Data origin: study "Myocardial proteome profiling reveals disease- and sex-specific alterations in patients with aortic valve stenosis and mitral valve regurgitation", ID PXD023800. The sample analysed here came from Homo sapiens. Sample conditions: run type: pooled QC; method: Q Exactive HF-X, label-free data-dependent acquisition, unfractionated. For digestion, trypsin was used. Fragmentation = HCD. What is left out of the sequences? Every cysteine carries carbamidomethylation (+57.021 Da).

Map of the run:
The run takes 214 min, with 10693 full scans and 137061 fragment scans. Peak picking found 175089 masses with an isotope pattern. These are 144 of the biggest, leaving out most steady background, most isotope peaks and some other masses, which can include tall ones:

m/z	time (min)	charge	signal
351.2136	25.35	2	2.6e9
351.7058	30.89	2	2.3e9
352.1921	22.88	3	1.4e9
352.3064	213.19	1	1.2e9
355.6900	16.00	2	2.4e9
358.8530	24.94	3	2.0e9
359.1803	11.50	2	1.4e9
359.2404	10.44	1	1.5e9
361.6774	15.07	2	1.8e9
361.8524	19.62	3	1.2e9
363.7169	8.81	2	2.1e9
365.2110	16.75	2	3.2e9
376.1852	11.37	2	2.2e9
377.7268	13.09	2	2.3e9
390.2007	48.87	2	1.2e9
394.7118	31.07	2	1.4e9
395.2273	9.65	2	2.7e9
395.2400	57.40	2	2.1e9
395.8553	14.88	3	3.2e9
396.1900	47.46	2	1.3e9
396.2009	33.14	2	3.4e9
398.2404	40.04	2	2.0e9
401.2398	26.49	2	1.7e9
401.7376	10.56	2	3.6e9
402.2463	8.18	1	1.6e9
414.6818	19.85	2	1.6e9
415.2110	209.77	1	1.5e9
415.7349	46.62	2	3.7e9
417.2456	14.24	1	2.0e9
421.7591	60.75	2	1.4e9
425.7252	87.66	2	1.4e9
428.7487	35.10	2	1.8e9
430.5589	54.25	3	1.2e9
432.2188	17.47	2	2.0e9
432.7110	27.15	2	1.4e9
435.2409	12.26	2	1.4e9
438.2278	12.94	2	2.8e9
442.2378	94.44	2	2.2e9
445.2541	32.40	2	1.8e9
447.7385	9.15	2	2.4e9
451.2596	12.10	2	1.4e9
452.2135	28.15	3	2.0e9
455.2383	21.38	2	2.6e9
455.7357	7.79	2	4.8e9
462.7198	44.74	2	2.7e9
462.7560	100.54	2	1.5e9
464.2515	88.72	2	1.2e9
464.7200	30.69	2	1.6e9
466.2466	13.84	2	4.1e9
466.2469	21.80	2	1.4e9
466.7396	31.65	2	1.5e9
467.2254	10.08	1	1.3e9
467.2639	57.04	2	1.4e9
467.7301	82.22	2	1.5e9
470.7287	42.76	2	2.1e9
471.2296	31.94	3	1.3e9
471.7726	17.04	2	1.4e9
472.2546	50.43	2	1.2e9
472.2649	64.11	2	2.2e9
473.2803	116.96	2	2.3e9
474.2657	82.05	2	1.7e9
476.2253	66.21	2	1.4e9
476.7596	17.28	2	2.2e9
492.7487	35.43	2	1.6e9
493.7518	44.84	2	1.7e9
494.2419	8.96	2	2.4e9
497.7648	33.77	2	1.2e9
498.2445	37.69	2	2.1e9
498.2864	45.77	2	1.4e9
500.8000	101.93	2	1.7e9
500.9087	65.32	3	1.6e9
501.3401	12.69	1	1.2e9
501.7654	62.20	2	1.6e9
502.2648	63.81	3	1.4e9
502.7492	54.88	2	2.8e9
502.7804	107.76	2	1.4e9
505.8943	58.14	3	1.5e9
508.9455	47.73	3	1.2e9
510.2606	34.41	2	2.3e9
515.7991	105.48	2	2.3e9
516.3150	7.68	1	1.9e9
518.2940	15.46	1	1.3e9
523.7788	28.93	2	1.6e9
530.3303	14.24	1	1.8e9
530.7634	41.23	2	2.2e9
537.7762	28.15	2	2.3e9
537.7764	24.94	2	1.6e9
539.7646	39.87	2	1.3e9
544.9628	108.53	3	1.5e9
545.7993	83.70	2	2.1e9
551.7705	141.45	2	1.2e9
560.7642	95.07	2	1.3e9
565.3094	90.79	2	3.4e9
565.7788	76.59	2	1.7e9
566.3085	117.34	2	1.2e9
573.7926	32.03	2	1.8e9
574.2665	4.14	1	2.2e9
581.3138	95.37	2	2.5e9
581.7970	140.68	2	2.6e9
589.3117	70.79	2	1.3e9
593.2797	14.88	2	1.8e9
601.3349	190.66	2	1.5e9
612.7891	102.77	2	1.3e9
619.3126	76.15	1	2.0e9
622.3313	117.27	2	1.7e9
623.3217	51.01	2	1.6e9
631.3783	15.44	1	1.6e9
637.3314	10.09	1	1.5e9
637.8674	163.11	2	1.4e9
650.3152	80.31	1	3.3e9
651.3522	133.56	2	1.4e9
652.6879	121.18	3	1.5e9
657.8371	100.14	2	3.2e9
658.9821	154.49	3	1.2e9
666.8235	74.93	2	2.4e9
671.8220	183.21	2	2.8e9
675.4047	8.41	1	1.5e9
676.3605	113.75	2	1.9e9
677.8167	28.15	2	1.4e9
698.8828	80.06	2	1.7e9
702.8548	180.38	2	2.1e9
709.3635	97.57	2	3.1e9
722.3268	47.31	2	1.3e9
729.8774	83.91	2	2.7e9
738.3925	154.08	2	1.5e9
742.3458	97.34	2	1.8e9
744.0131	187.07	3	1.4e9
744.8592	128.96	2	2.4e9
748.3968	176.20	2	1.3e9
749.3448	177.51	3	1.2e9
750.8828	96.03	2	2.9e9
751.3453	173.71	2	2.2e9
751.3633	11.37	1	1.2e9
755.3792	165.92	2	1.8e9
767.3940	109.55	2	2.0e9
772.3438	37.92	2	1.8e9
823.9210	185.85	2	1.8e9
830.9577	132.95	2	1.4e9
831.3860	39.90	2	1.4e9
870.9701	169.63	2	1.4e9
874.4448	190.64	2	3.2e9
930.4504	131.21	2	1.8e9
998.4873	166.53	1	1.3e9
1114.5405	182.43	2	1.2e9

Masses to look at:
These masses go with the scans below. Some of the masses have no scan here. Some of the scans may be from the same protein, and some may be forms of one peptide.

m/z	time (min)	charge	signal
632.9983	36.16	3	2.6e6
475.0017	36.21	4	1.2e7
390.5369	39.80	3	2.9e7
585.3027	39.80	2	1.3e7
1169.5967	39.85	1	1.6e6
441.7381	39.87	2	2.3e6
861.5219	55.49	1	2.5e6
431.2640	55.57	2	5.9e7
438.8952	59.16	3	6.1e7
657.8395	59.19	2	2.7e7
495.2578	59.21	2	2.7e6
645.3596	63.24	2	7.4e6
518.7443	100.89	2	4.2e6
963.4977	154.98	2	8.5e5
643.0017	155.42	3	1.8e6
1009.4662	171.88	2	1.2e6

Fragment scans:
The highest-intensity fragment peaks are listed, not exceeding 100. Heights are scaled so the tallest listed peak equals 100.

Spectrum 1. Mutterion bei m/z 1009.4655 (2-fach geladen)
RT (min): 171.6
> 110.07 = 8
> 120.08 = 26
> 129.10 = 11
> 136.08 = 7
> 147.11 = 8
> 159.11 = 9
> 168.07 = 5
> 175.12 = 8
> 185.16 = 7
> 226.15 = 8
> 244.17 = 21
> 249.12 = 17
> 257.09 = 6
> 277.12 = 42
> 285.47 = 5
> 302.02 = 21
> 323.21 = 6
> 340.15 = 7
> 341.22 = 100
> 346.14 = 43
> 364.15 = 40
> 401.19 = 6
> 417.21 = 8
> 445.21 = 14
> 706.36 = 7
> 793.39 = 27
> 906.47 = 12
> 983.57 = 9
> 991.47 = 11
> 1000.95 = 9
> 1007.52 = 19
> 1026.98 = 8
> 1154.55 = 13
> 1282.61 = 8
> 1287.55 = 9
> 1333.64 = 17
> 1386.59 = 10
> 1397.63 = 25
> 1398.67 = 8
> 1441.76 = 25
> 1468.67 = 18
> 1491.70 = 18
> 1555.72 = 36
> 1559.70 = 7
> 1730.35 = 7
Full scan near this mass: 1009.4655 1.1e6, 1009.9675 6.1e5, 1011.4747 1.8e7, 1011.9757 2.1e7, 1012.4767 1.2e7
Call: FESVSADQM(ox)TLSW(diox)FPPK - 85%; none of these - 15%
Annotation:
immonium F 120.08
y1-18 129.10
y1 147.11
y2-18 226.15
y2 244.17
a2 249.12
b2 277.12
y3-18 323.21
y3 341.22
b3-18 346.14
b3 364.15
b4-18 445.21
y5 706.36
y6 793.39
y7 906.47
precursor-17^2 1000.95
y8 1007.52
y9 1154.55
y10 1282.61
y11-64 1333.64
y11 1397.63
y12 1468.67
y13-64 1491.70
y13 1555.72

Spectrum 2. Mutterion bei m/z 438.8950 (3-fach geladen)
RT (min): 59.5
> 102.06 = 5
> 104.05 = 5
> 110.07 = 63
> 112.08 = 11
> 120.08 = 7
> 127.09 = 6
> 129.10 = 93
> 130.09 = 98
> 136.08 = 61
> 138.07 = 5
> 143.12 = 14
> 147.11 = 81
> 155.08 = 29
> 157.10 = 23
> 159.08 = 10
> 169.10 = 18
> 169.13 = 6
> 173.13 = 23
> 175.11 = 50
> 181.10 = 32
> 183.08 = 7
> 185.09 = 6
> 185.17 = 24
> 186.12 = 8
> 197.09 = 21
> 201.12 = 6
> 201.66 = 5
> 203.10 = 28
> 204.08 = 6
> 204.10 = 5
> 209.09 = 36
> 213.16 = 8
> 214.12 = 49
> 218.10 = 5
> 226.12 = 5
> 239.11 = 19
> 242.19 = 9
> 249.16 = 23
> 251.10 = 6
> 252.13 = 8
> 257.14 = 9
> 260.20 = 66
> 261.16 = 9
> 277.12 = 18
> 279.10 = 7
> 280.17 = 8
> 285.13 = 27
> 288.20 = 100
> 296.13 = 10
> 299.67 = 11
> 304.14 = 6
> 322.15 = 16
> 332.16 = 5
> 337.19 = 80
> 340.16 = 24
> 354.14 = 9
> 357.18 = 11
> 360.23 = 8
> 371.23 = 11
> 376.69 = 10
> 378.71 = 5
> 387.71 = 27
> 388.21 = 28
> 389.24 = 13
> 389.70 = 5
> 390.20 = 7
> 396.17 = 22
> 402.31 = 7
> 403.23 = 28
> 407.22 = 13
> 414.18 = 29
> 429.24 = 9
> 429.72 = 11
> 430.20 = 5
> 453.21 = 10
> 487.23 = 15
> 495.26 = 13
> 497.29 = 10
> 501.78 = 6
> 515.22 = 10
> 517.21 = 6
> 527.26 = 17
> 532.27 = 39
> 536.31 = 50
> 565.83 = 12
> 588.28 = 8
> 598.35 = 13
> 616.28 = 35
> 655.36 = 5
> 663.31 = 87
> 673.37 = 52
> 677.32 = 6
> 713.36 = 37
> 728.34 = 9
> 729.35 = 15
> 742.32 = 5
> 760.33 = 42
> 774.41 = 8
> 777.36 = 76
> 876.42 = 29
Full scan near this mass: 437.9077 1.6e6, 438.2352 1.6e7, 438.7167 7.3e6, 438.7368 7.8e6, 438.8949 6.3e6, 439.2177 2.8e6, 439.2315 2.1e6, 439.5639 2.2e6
Call: EPVLYDTHVNK - 99%
Annotation:
a1 102.06
immonium H 110.07
y1-18 129.10
y1-17 130.09
immonium Y 136.08
y1 147.11
b2-18 209.09
y2 261.16
y5^2 299.67
internal DTH 354.14
y6^2 357.18
y3 360.23
y7-17^2 430.20
internal DTHV 453.21
y8^2 495.26
y4 497.29
internal YDTH 517.21
y6 713.36
y7 876.42

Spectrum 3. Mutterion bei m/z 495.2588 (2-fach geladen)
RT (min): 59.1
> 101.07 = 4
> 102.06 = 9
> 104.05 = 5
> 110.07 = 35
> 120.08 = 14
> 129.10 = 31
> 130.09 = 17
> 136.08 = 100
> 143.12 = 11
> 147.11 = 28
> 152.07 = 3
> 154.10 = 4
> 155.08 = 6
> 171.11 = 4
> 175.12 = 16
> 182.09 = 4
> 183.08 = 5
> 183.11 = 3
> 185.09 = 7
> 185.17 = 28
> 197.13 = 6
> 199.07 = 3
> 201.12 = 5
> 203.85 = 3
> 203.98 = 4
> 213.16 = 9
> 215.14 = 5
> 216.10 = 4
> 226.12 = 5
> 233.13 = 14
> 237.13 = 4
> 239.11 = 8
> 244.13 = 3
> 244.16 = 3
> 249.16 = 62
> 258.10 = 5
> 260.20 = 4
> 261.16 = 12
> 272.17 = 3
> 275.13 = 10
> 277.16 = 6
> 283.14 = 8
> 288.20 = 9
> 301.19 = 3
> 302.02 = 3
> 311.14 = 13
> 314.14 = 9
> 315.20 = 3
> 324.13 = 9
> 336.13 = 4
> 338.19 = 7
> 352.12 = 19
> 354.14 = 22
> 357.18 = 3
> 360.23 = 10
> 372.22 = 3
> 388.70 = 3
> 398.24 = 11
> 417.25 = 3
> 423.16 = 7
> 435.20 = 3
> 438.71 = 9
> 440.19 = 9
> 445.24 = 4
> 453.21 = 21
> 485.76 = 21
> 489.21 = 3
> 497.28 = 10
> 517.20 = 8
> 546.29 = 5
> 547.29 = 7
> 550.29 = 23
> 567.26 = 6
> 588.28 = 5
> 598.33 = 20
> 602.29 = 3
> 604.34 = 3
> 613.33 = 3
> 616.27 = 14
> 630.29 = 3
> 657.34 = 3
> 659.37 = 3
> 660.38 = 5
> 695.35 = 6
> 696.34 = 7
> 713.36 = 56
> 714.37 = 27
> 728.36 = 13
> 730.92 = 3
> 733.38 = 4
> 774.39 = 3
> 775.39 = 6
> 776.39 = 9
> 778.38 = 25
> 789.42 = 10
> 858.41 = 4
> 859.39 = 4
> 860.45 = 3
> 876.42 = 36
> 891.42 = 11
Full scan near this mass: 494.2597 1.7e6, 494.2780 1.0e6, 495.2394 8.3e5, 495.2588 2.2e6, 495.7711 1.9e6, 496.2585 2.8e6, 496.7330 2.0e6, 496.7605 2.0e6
Relative to scan 2, this peptide measures about 325.16 Da lighter. Recurring here: that scan's y1, y2, y3, y4, y6 and y7.
Call: LYDTHVNK - 99%
Annotation:
immonium H 110.07
y1-18 129.10
y1-17 130.09
immonium Y 136.08
y1 147.11
y2-17 244.13
a2 249.16
y2 261.16
b2 277.16
internal DTH-18 336.13
internal THV 338.19
internal DTH 354.14
y3 360.23
y7^2 438.71
internal DTHV 453.21
y4 497.28
internal YDTH 517.20
y5 598.33
a5 602.29
b5 630.29
y6-18 695.35
y6-17 696.34
y6 713.36
y7-18 858.41
y7-17 859.39
y7 876.42

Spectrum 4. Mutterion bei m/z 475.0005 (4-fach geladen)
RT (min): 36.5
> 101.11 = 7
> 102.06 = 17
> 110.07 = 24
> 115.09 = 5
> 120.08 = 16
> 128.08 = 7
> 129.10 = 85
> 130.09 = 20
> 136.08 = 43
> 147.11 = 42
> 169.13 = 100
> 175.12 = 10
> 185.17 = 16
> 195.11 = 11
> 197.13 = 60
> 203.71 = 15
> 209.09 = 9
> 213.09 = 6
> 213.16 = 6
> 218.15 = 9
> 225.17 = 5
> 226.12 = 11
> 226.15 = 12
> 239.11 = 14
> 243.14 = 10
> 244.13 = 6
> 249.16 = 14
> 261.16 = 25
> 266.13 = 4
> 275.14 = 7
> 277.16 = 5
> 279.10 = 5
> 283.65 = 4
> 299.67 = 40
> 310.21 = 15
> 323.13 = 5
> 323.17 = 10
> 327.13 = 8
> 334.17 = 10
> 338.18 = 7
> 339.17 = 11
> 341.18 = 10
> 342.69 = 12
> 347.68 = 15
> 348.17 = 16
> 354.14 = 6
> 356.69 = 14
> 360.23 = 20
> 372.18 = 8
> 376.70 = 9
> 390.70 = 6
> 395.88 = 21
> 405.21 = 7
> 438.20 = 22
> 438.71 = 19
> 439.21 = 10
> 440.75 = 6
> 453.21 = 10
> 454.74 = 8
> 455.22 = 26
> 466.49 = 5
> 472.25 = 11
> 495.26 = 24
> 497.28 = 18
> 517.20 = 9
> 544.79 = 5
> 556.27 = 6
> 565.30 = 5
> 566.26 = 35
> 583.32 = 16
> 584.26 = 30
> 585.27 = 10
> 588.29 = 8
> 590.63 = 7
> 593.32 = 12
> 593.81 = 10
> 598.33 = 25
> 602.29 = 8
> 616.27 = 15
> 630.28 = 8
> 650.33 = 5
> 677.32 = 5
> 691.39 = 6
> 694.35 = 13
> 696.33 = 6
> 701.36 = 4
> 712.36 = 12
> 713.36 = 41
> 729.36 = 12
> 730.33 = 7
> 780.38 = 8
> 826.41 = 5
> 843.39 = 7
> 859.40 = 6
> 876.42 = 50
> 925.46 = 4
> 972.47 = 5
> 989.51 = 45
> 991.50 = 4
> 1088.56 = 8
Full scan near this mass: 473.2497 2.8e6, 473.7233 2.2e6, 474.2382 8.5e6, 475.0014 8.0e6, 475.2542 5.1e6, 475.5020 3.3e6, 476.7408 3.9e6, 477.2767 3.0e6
Relative to scan 2, the neutral mass is about 582.31 Da heavier. Shared peaks include scan 2's y1, y2, y3, y4, y5^2, y6, y7 and y8^2.
Call: KPDNKEPVLYDTHVNK - 99%
Annotation:
a1 101.11
immonium E 102.06
immonium H 110.07
y1-18 129.10
y1-17 130.09
immonium Y 136.08
y1 147.11
internal PV-28 169.13
internal VL-28 185.17
b5^3 195.11
internal PV 197.13
internal PD 213.09
internal VL 213.16
b2 226.15
internal TH 239.11
y2-18 243.14
y2-17 244.13
internal LY-28 249.16
y2 261.16
internal LY 277.16
internal YD 279.10
b5-17^2 283.65
y5^2 299.67
internal PVL 310.21
b3-18 323.17
internal PDN 327.13
internal THV 338.18
b6-18^2 347.68
b6-17^2 348.17
internal DTH 354.14
b6^2 356.69
y3 360.23
y10^3 395.88
b7^2 405.21
b4-17 438.20
y7^2 438.71
internal DTHV 453.21
b8^2 454.74
b4 455.22
y8^2 495.26
y4 497.28
internal YDTH 517.20
y9^2 544.79
b5-18 565.30
b5 583.32
y10^2 593.32
y5 598.33
b11^2 650.33
b6-18 694.35
y6-17 696.33
b6 712.36
y6 713.36
y7-17 859.40
y7 876.42
y8-17 972.47
y8 989.51
y9 1088.56

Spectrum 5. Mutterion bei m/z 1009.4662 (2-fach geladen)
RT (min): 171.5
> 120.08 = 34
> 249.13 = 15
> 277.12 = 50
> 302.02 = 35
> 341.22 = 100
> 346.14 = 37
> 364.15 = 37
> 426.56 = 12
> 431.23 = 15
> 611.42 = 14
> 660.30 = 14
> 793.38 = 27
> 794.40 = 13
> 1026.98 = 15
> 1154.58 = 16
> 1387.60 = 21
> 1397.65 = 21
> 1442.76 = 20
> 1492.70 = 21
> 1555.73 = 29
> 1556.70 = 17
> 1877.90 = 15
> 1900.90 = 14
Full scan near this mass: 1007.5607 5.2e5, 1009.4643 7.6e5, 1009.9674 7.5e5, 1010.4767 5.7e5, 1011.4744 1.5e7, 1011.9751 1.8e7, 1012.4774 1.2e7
Call: FESVSADQM(ox)TLSW(diox)FPPK - 40%; none of these - 60%
Annotation:
immonium F 120.08
a2 249.13
b2 277.12
y3 341.22
b3-18 346.14
b3 364.15
y6 793.38
y9 1154.58
y11 1397.65
y13 1555.73

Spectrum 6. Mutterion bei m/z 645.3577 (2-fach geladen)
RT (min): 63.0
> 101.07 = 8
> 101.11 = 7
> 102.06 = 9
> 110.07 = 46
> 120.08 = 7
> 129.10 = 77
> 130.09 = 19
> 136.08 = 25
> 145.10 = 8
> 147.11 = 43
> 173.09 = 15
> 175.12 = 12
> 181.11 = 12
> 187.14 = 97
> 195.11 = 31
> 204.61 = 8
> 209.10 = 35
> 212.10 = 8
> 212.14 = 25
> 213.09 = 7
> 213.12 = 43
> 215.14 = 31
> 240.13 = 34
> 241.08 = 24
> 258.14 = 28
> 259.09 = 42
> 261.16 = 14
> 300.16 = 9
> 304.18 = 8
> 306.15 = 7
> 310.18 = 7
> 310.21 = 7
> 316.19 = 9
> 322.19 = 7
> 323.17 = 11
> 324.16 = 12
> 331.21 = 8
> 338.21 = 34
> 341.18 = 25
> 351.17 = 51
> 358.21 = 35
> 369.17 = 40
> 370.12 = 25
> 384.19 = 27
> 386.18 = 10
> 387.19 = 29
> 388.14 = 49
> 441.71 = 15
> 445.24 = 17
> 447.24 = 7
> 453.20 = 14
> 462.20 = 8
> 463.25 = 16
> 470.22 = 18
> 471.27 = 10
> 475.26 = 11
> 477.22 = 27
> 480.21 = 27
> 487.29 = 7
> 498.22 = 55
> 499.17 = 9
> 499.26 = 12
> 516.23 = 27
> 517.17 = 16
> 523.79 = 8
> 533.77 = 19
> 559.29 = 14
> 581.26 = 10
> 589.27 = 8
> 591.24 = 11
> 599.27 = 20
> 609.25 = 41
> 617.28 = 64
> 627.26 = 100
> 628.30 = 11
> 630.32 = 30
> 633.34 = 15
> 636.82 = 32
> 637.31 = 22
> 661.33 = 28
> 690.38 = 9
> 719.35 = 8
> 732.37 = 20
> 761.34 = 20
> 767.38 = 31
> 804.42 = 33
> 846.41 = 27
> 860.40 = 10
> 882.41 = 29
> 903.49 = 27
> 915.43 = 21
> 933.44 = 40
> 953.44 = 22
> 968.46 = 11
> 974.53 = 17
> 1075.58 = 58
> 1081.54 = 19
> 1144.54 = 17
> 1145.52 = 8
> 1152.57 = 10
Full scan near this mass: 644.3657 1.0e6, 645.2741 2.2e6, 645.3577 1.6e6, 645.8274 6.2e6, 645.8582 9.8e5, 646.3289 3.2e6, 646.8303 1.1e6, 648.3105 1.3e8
Call: TITAVNNLGTASK - 99%
Annotation:
immonium K 101.11
y1-18 129.10
y1-17 130.09
y1 147.11
a2 187.14
b2 215.14
b3 316.19
y5-18 445.24
y5 463.25
y7 690.38
y8 804.42
y9 903.49
y10 974.53
y11 1075.58

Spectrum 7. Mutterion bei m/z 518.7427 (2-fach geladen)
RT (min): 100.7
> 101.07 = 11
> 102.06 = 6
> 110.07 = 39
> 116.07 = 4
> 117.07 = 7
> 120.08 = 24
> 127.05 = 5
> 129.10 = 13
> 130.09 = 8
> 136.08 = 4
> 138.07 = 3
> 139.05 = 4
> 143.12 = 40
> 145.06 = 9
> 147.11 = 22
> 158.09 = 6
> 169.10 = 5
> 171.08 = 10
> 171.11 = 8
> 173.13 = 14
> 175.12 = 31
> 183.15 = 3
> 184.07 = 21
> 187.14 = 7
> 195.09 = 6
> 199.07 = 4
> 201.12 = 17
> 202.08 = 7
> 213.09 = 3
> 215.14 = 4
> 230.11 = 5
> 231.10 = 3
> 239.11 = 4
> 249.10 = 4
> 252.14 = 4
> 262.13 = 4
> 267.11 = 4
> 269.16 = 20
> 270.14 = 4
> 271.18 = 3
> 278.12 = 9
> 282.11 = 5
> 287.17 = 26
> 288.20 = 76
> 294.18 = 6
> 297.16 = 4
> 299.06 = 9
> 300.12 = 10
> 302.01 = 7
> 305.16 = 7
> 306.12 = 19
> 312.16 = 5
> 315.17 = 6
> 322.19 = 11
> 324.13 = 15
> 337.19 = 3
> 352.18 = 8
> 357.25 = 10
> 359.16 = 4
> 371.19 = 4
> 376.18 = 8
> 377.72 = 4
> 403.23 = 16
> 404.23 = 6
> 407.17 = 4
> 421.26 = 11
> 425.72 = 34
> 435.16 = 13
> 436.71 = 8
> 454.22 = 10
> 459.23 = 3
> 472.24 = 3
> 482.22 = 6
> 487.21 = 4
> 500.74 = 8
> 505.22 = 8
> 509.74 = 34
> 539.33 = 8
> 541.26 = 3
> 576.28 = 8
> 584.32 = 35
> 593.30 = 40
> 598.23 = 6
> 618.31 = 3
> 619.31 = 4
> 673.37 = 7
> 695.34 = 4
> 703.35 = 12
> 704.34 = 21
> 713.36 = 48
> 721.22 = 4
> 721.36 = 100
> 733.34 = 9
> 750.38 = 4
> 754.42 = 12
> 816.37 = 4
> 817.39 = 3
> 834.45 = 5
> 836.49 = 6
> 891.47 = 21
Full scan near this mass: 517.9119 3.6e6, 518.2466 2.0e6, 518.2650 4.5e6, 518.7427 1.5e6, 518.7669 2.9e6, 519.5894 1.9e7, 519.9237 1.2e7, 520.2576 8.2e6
Call: EGHEYVFR - 90%
Annotation:
a1 102.06
immonium H 110.07
immonium F 120.08
immonium Y 136.08
y1-17 158.09
y1 175.12
y2-17 305.16
b3-18 306.12
y2 322.19
b3 324.13
y3-17 404.23
y3 421.26
y6^2 425.72
b4-18 435.16
y7^2 454.22
precursor-18^2 509.74
y4 584.32
b5-18 598.23
y5 713.36

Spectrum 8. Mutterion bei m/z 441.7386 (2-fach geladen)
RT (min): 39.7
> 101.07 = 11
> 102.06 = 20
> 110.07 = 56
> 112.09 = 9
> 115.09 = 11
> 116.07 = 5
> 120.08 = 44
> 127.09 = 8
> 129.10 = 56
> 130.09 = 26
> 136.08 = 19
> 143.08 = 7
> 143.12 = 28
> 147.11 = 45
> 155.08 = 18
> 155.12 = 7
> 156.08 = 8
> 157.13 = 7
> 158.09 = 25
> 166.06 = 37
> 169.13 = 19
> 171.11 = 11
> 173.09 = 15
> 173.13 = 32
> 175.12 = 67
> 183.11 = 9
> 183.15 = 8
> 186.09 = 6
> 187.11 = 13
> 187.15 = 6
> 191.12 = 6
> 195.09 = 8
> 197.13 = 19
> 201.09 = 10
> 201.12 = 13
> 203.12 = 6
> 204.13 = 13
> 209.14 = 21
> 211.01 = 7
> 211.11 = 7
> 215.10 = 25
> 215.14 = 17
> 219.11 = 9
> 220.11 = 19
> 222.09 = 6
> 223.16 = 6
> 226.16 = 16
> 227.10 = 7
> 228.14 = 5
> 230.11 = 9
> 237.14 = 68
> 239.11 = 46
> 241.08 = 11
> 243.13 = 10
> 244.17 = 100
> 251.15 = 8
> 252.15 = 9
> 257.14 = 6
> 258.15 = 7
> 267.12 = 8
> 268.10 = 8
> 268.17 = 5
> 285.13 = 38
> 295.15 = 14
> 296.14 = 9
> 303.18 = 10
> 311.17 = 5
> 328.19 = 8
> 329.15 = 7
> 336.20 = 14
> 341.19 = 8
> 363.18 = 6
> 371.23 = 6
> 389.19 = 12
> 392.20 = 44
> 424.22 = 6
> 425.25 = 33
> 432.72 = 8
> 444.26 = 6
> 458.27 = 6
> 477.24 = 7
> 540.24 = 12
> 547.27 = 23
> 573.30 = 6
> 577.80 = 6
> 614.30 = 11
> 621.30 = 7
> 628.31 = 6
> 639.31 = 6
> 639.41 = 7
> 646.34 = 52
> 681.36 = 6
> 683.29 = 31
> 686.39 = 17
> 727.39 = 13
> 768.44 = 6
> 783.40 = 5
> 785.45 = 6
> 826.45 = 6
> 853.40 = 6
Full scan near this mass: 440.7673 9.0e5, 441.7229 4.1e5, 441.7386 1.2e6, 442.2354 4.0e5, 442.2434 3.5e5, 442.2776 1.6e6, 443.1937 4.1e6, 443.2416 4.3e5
Call: VHVSSEPK - 98%
Annotation:
immonium E 102.06
immonium H 110.07
y1-18 129.10
y1-17 130.09
y1 147.11
a2 209.14
y2-18 226.16
b2 237.14
y2 244.17
b3 336.20
y7^2 392.20
y5 547.27
b6-18 621.30
b6 639.31
y6 646.34
y7 783.40

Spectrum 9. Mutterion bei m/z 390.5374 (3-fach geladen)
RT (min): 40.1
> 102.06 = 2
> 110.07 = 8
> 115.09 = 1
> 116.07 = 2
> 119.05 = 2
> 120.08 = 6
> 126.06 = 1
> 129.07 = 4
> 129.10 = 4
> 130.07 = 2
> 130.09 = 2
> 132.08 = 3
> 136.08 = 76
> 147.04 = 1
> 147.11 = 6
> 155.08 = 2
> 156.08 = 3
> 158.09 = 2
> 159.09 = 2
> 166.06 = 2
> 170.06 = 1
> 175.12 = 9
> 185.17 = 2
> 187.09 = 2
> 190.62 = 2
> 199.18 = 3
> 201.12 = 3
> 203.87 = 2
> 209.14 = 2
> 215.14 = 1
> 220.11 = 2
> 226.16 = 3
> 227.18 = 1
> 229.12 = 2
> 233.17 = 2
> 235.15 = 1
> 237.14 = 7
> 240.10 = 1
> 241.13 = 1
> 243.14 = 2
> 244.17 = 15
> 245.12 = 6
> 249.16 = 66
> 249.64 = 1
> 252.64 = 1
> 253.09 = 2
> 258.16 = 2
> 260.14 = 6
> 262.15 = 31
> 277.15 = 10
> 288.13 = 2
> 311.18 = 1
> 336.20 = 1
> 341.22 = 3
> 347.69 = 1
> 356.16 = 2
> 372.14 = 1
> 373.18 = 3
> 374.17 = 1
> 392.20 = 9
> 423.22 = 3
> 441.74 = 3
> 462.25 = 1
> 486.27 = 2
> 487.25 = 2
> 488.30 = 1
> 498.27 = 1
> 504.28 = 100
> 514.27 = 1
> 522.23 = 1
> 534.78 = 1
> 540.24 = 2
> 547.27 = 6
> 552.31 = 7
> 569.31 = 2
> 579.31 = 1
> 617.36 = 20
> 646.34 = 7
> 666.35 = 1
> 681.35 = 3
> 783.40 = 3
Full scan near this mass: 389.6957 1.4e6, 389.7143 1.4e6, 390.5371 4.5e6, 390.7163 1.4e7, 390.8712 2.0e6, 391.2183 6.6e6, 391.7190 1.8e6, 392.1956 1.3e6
Compared with scan 8, the neutral mass is about 287.13 Da heavier. Shared peaks include scan 8's y1, y2, y5, y6, y7 and y7^2.
Call: TWVHVSSEPK - 90%
Annotation:
immonium E 102.06
immonium H 110.07
y1-18 129.10
y1-17 130.09
y1 147.11
immonium W 159.09
y2-18 226.16
y2 244.17
a2 260.14
b2 288.13
y7^2 392.20
y8^2 441.74
y9^2 534.78
y5 547.27
y6 646.34
y7 783.40

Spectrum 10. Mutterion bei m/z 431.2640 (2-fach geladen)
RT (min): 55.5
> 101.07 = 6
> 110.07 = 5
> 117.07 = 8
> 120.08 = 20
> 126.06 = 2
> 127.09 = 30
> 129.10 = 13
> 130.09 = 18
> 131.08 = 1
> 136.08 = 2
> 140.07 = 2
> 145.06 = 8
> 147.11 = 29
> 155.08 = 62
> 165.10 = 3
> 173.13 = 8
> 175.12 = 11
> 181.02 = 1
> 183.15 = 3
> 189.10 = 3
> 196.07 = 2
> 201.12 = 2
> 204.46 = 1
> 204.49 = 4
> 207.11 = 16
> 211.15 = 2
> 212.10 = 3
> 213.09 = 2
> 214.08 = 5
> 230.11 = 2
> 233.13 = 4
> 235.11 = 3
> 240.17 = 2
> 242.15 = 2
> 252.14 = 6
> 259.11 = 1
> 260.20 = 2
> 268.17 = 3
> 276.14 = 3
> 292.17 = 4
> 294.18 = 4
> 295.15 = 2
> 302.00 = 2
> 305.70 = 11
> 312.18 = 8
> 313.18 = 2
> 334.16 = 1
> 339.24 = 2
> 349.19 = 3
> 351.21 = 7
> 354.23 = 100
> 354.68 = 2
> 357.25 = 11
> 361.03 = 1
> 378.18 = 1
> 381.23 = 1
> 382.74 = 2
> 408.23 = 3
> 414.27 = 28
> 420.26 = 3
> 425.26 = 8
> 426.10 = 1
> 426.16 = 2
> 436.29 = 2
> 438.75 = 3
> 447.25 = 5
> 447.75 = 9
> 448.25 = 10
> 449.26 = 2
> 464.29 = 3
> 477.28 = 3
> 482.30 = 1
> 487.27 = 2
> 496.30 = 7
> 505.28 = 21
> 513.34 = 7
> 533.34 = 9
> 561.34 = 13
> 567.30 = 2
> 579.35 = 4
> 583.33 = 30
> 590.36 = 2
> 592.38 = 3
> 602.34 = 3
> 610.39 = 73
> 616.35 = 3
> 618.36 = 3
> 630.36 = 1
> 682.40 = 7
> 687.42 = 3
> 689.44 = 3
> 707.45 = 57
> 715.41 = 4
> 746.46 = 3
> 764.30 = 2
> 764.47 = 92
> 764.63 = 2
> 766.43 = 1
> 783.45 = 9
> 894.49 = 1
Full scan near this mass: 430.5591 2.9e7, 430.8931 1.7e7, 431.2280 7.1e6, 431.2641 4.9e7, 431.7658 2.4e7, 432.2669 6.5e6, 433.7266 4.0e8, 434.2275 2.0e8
Call: PGPPVGPIK - 99%
Annotation:
a2 127.09
y1-18 129.10
y1-17 130.09
y1 147.11
b2 155.08
internal PI-28 183.15
internal PI 211.15
b3 252.14
y2 260.20
internal GPI 268.17
internal PPV 294.18
y6^2 305.70
y3-18 339.24
b4 349.19
internal GPPV 351.21
y7^2 354.23
y3 357.25
y8^2 382.74
y4 414.27
a5 420.26
b5 448.25
internal PVGPI 464.29
a6 477.28
b6 505.28
y5 513.34
internal PPVGPI 561.34
y6 610.39
a8 687.42
y7 707.45
b8 715.41
y8 764.47

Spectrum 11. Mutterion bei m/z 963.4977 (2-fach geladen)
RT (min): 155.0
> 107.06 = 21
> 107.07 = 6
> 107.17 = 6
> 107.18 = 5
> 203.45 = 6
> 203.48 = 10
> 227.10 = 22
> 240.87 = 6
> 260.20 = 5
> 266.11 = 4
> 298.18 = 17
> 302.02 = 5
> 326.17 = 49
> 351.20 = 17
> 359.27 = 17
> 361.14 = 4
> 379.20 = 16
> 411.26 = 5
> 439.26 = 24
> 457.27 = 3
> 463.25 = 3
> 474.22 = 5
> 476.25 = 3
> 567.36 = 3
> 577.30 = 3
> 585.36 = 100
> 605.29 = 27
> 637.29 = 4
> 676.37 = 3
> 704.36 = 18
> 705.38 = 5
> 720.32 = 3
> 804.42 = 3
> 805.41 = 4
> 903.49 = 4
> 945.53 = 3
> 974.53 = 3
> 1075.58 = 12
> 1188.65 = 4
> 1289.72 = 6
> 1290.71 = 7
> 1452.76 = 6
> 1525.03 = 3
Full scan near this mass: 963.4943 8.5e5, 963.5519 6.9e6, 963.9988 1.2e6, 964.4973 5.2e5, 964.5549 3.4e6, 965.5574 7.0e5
Against scan 6, this peptide measures about 636.28 Da heavier. The peaks in common include scan 6's y5, y8, y9, y10 and y11.
Call: SDTGLYTITAVNNLGTASK - 90%
Annotation:
b4 361.14
y5 463.25
b5 474.22
b6 637.29
b7-18 720.32
y8 804.42
y9 903.49
y10 974.53
y11 1075.58
y12 1188.65
y13 1289.72
y14 1452.76

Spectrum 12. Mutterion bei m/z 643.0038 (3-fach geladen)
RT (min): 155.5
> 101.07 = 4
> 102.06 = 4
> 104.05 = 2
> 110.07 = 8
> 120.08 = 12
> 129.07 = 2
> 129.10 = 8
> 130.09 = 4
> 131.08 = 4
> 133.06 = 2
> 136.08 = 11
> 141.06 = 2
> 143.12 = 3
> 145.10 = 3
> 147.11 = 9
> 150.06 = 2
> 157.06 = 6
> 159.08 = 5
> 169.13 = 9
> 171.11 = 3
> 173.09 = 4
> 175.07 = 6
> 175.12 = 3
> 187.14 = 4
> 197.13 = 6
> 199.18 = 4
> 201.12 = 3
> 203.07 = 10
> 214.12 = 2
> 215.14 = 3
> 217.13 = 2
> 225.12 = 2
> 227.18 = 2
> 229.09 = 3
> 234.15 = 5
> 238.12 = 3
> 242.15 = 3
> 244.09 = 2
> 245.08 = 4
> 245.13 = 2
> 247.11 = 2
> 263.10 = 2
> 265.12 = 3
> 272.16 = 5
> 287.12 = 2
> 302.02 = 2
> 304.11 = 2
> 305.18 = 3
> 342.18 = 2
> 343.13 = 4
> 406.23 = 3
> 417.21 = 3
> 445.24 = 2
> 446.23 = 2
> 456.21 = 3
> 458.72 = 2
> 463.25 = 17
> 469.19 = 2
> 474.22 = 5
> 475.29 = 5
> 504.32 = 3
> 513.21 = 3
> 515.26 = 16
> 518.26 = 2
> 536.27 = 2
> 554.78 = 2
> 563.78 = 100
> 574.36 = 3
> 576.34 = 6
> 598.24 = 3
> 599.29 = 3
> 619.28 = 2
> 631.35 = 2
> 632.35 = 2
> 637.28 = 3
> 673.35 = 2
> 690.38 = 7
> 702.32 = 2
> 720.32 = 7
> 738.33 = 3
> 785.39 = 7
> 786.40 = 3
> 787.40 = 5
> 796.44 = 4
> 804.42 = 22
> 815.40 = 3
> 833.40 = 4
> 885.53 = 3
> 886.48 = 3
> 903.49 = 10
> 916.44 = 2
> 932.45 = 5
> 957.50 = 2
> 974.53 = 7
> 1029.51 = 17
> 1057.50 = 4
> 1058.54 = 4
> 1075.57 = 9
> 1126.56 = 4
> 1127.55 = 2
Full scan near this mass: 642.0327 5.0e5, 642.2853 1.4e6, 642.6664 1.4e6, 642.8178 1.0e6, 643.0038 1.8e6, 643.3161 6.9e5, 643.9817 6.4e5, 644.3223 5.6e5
Call: SDTGLYTITAVNNLGTASK at M+1 - 99%
Annotation:
y1-18 129.10
y1-17 130.09
immonium Y 136.08
y1 147.11
a2 175.07
b2 203.07
y2 234.15
internal TGL 272.16
b3 304.11
y3 305.18
internal NNL 342.18
b4-18 343.13
y4 406.23
y5-18 445.24
y5-17 446.23
b5-18 456.21
y5 463.25
b5 474.22
y6 576.34
b6-18 619.28
b6 637.28
y7-17 673.35
y7 690.38
b7-18 720.32
b7 738.33
y8-17 787.40
y8 804.42
b8-18 833.40
y9 903.49
y10-17 957.50
y10 974.53
y11 1075.57

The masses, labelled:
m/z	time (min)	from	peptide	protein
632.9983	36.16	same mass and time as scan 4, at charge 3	KPDNKEPVLYDTHVNK	TTN
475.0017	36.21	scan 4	KPDNKEPVLYDTHVNK	TTN
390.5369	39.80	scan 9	TWVHVSSEPK	TTN
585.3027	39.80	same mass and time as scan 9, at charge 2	TWVHVSSEPK	TTN
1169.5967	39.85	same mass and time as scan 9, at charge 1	TWVHVSSEPK	TTN
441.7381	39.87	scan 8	VHVSSEPK	TTN
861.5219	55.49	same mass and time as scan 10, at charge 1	PGPPVGPIK	TTN
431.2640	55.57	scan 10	PGPPVGPIK	TTN
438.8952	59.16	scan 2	EPVLYDTHVNK	TTN
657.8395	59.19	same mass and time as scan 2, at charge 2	EPVLYDTHVNK	TTN
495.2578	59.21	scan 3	LYDTHVNK	TTN
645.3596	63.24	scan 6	TITAVNNLGTASK	TTN
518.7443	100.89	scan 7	EGHEYVFR	TTN
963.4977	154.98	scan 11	SDTGLYTITAVNNLGTASK	TTN
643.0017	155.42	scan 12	SDTGLYTITAVNNLGTASK at M+1	TTN
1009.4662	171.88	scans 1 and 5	FESVSADQM(ox)TLSW(diox)FPPK	TTN

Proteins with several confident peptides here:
- Scans 1, 2, 3, 4, 6, 7, 8, 9, 10, 11 and 12: 10 peptides of Titin (TTN, Q8WZ42). These scans cover residues 17084-17099, 17116-17134, 17144-17169, 17190-17199 and 17210-17217 of its 34350 residues. Scan 5 may belong here too.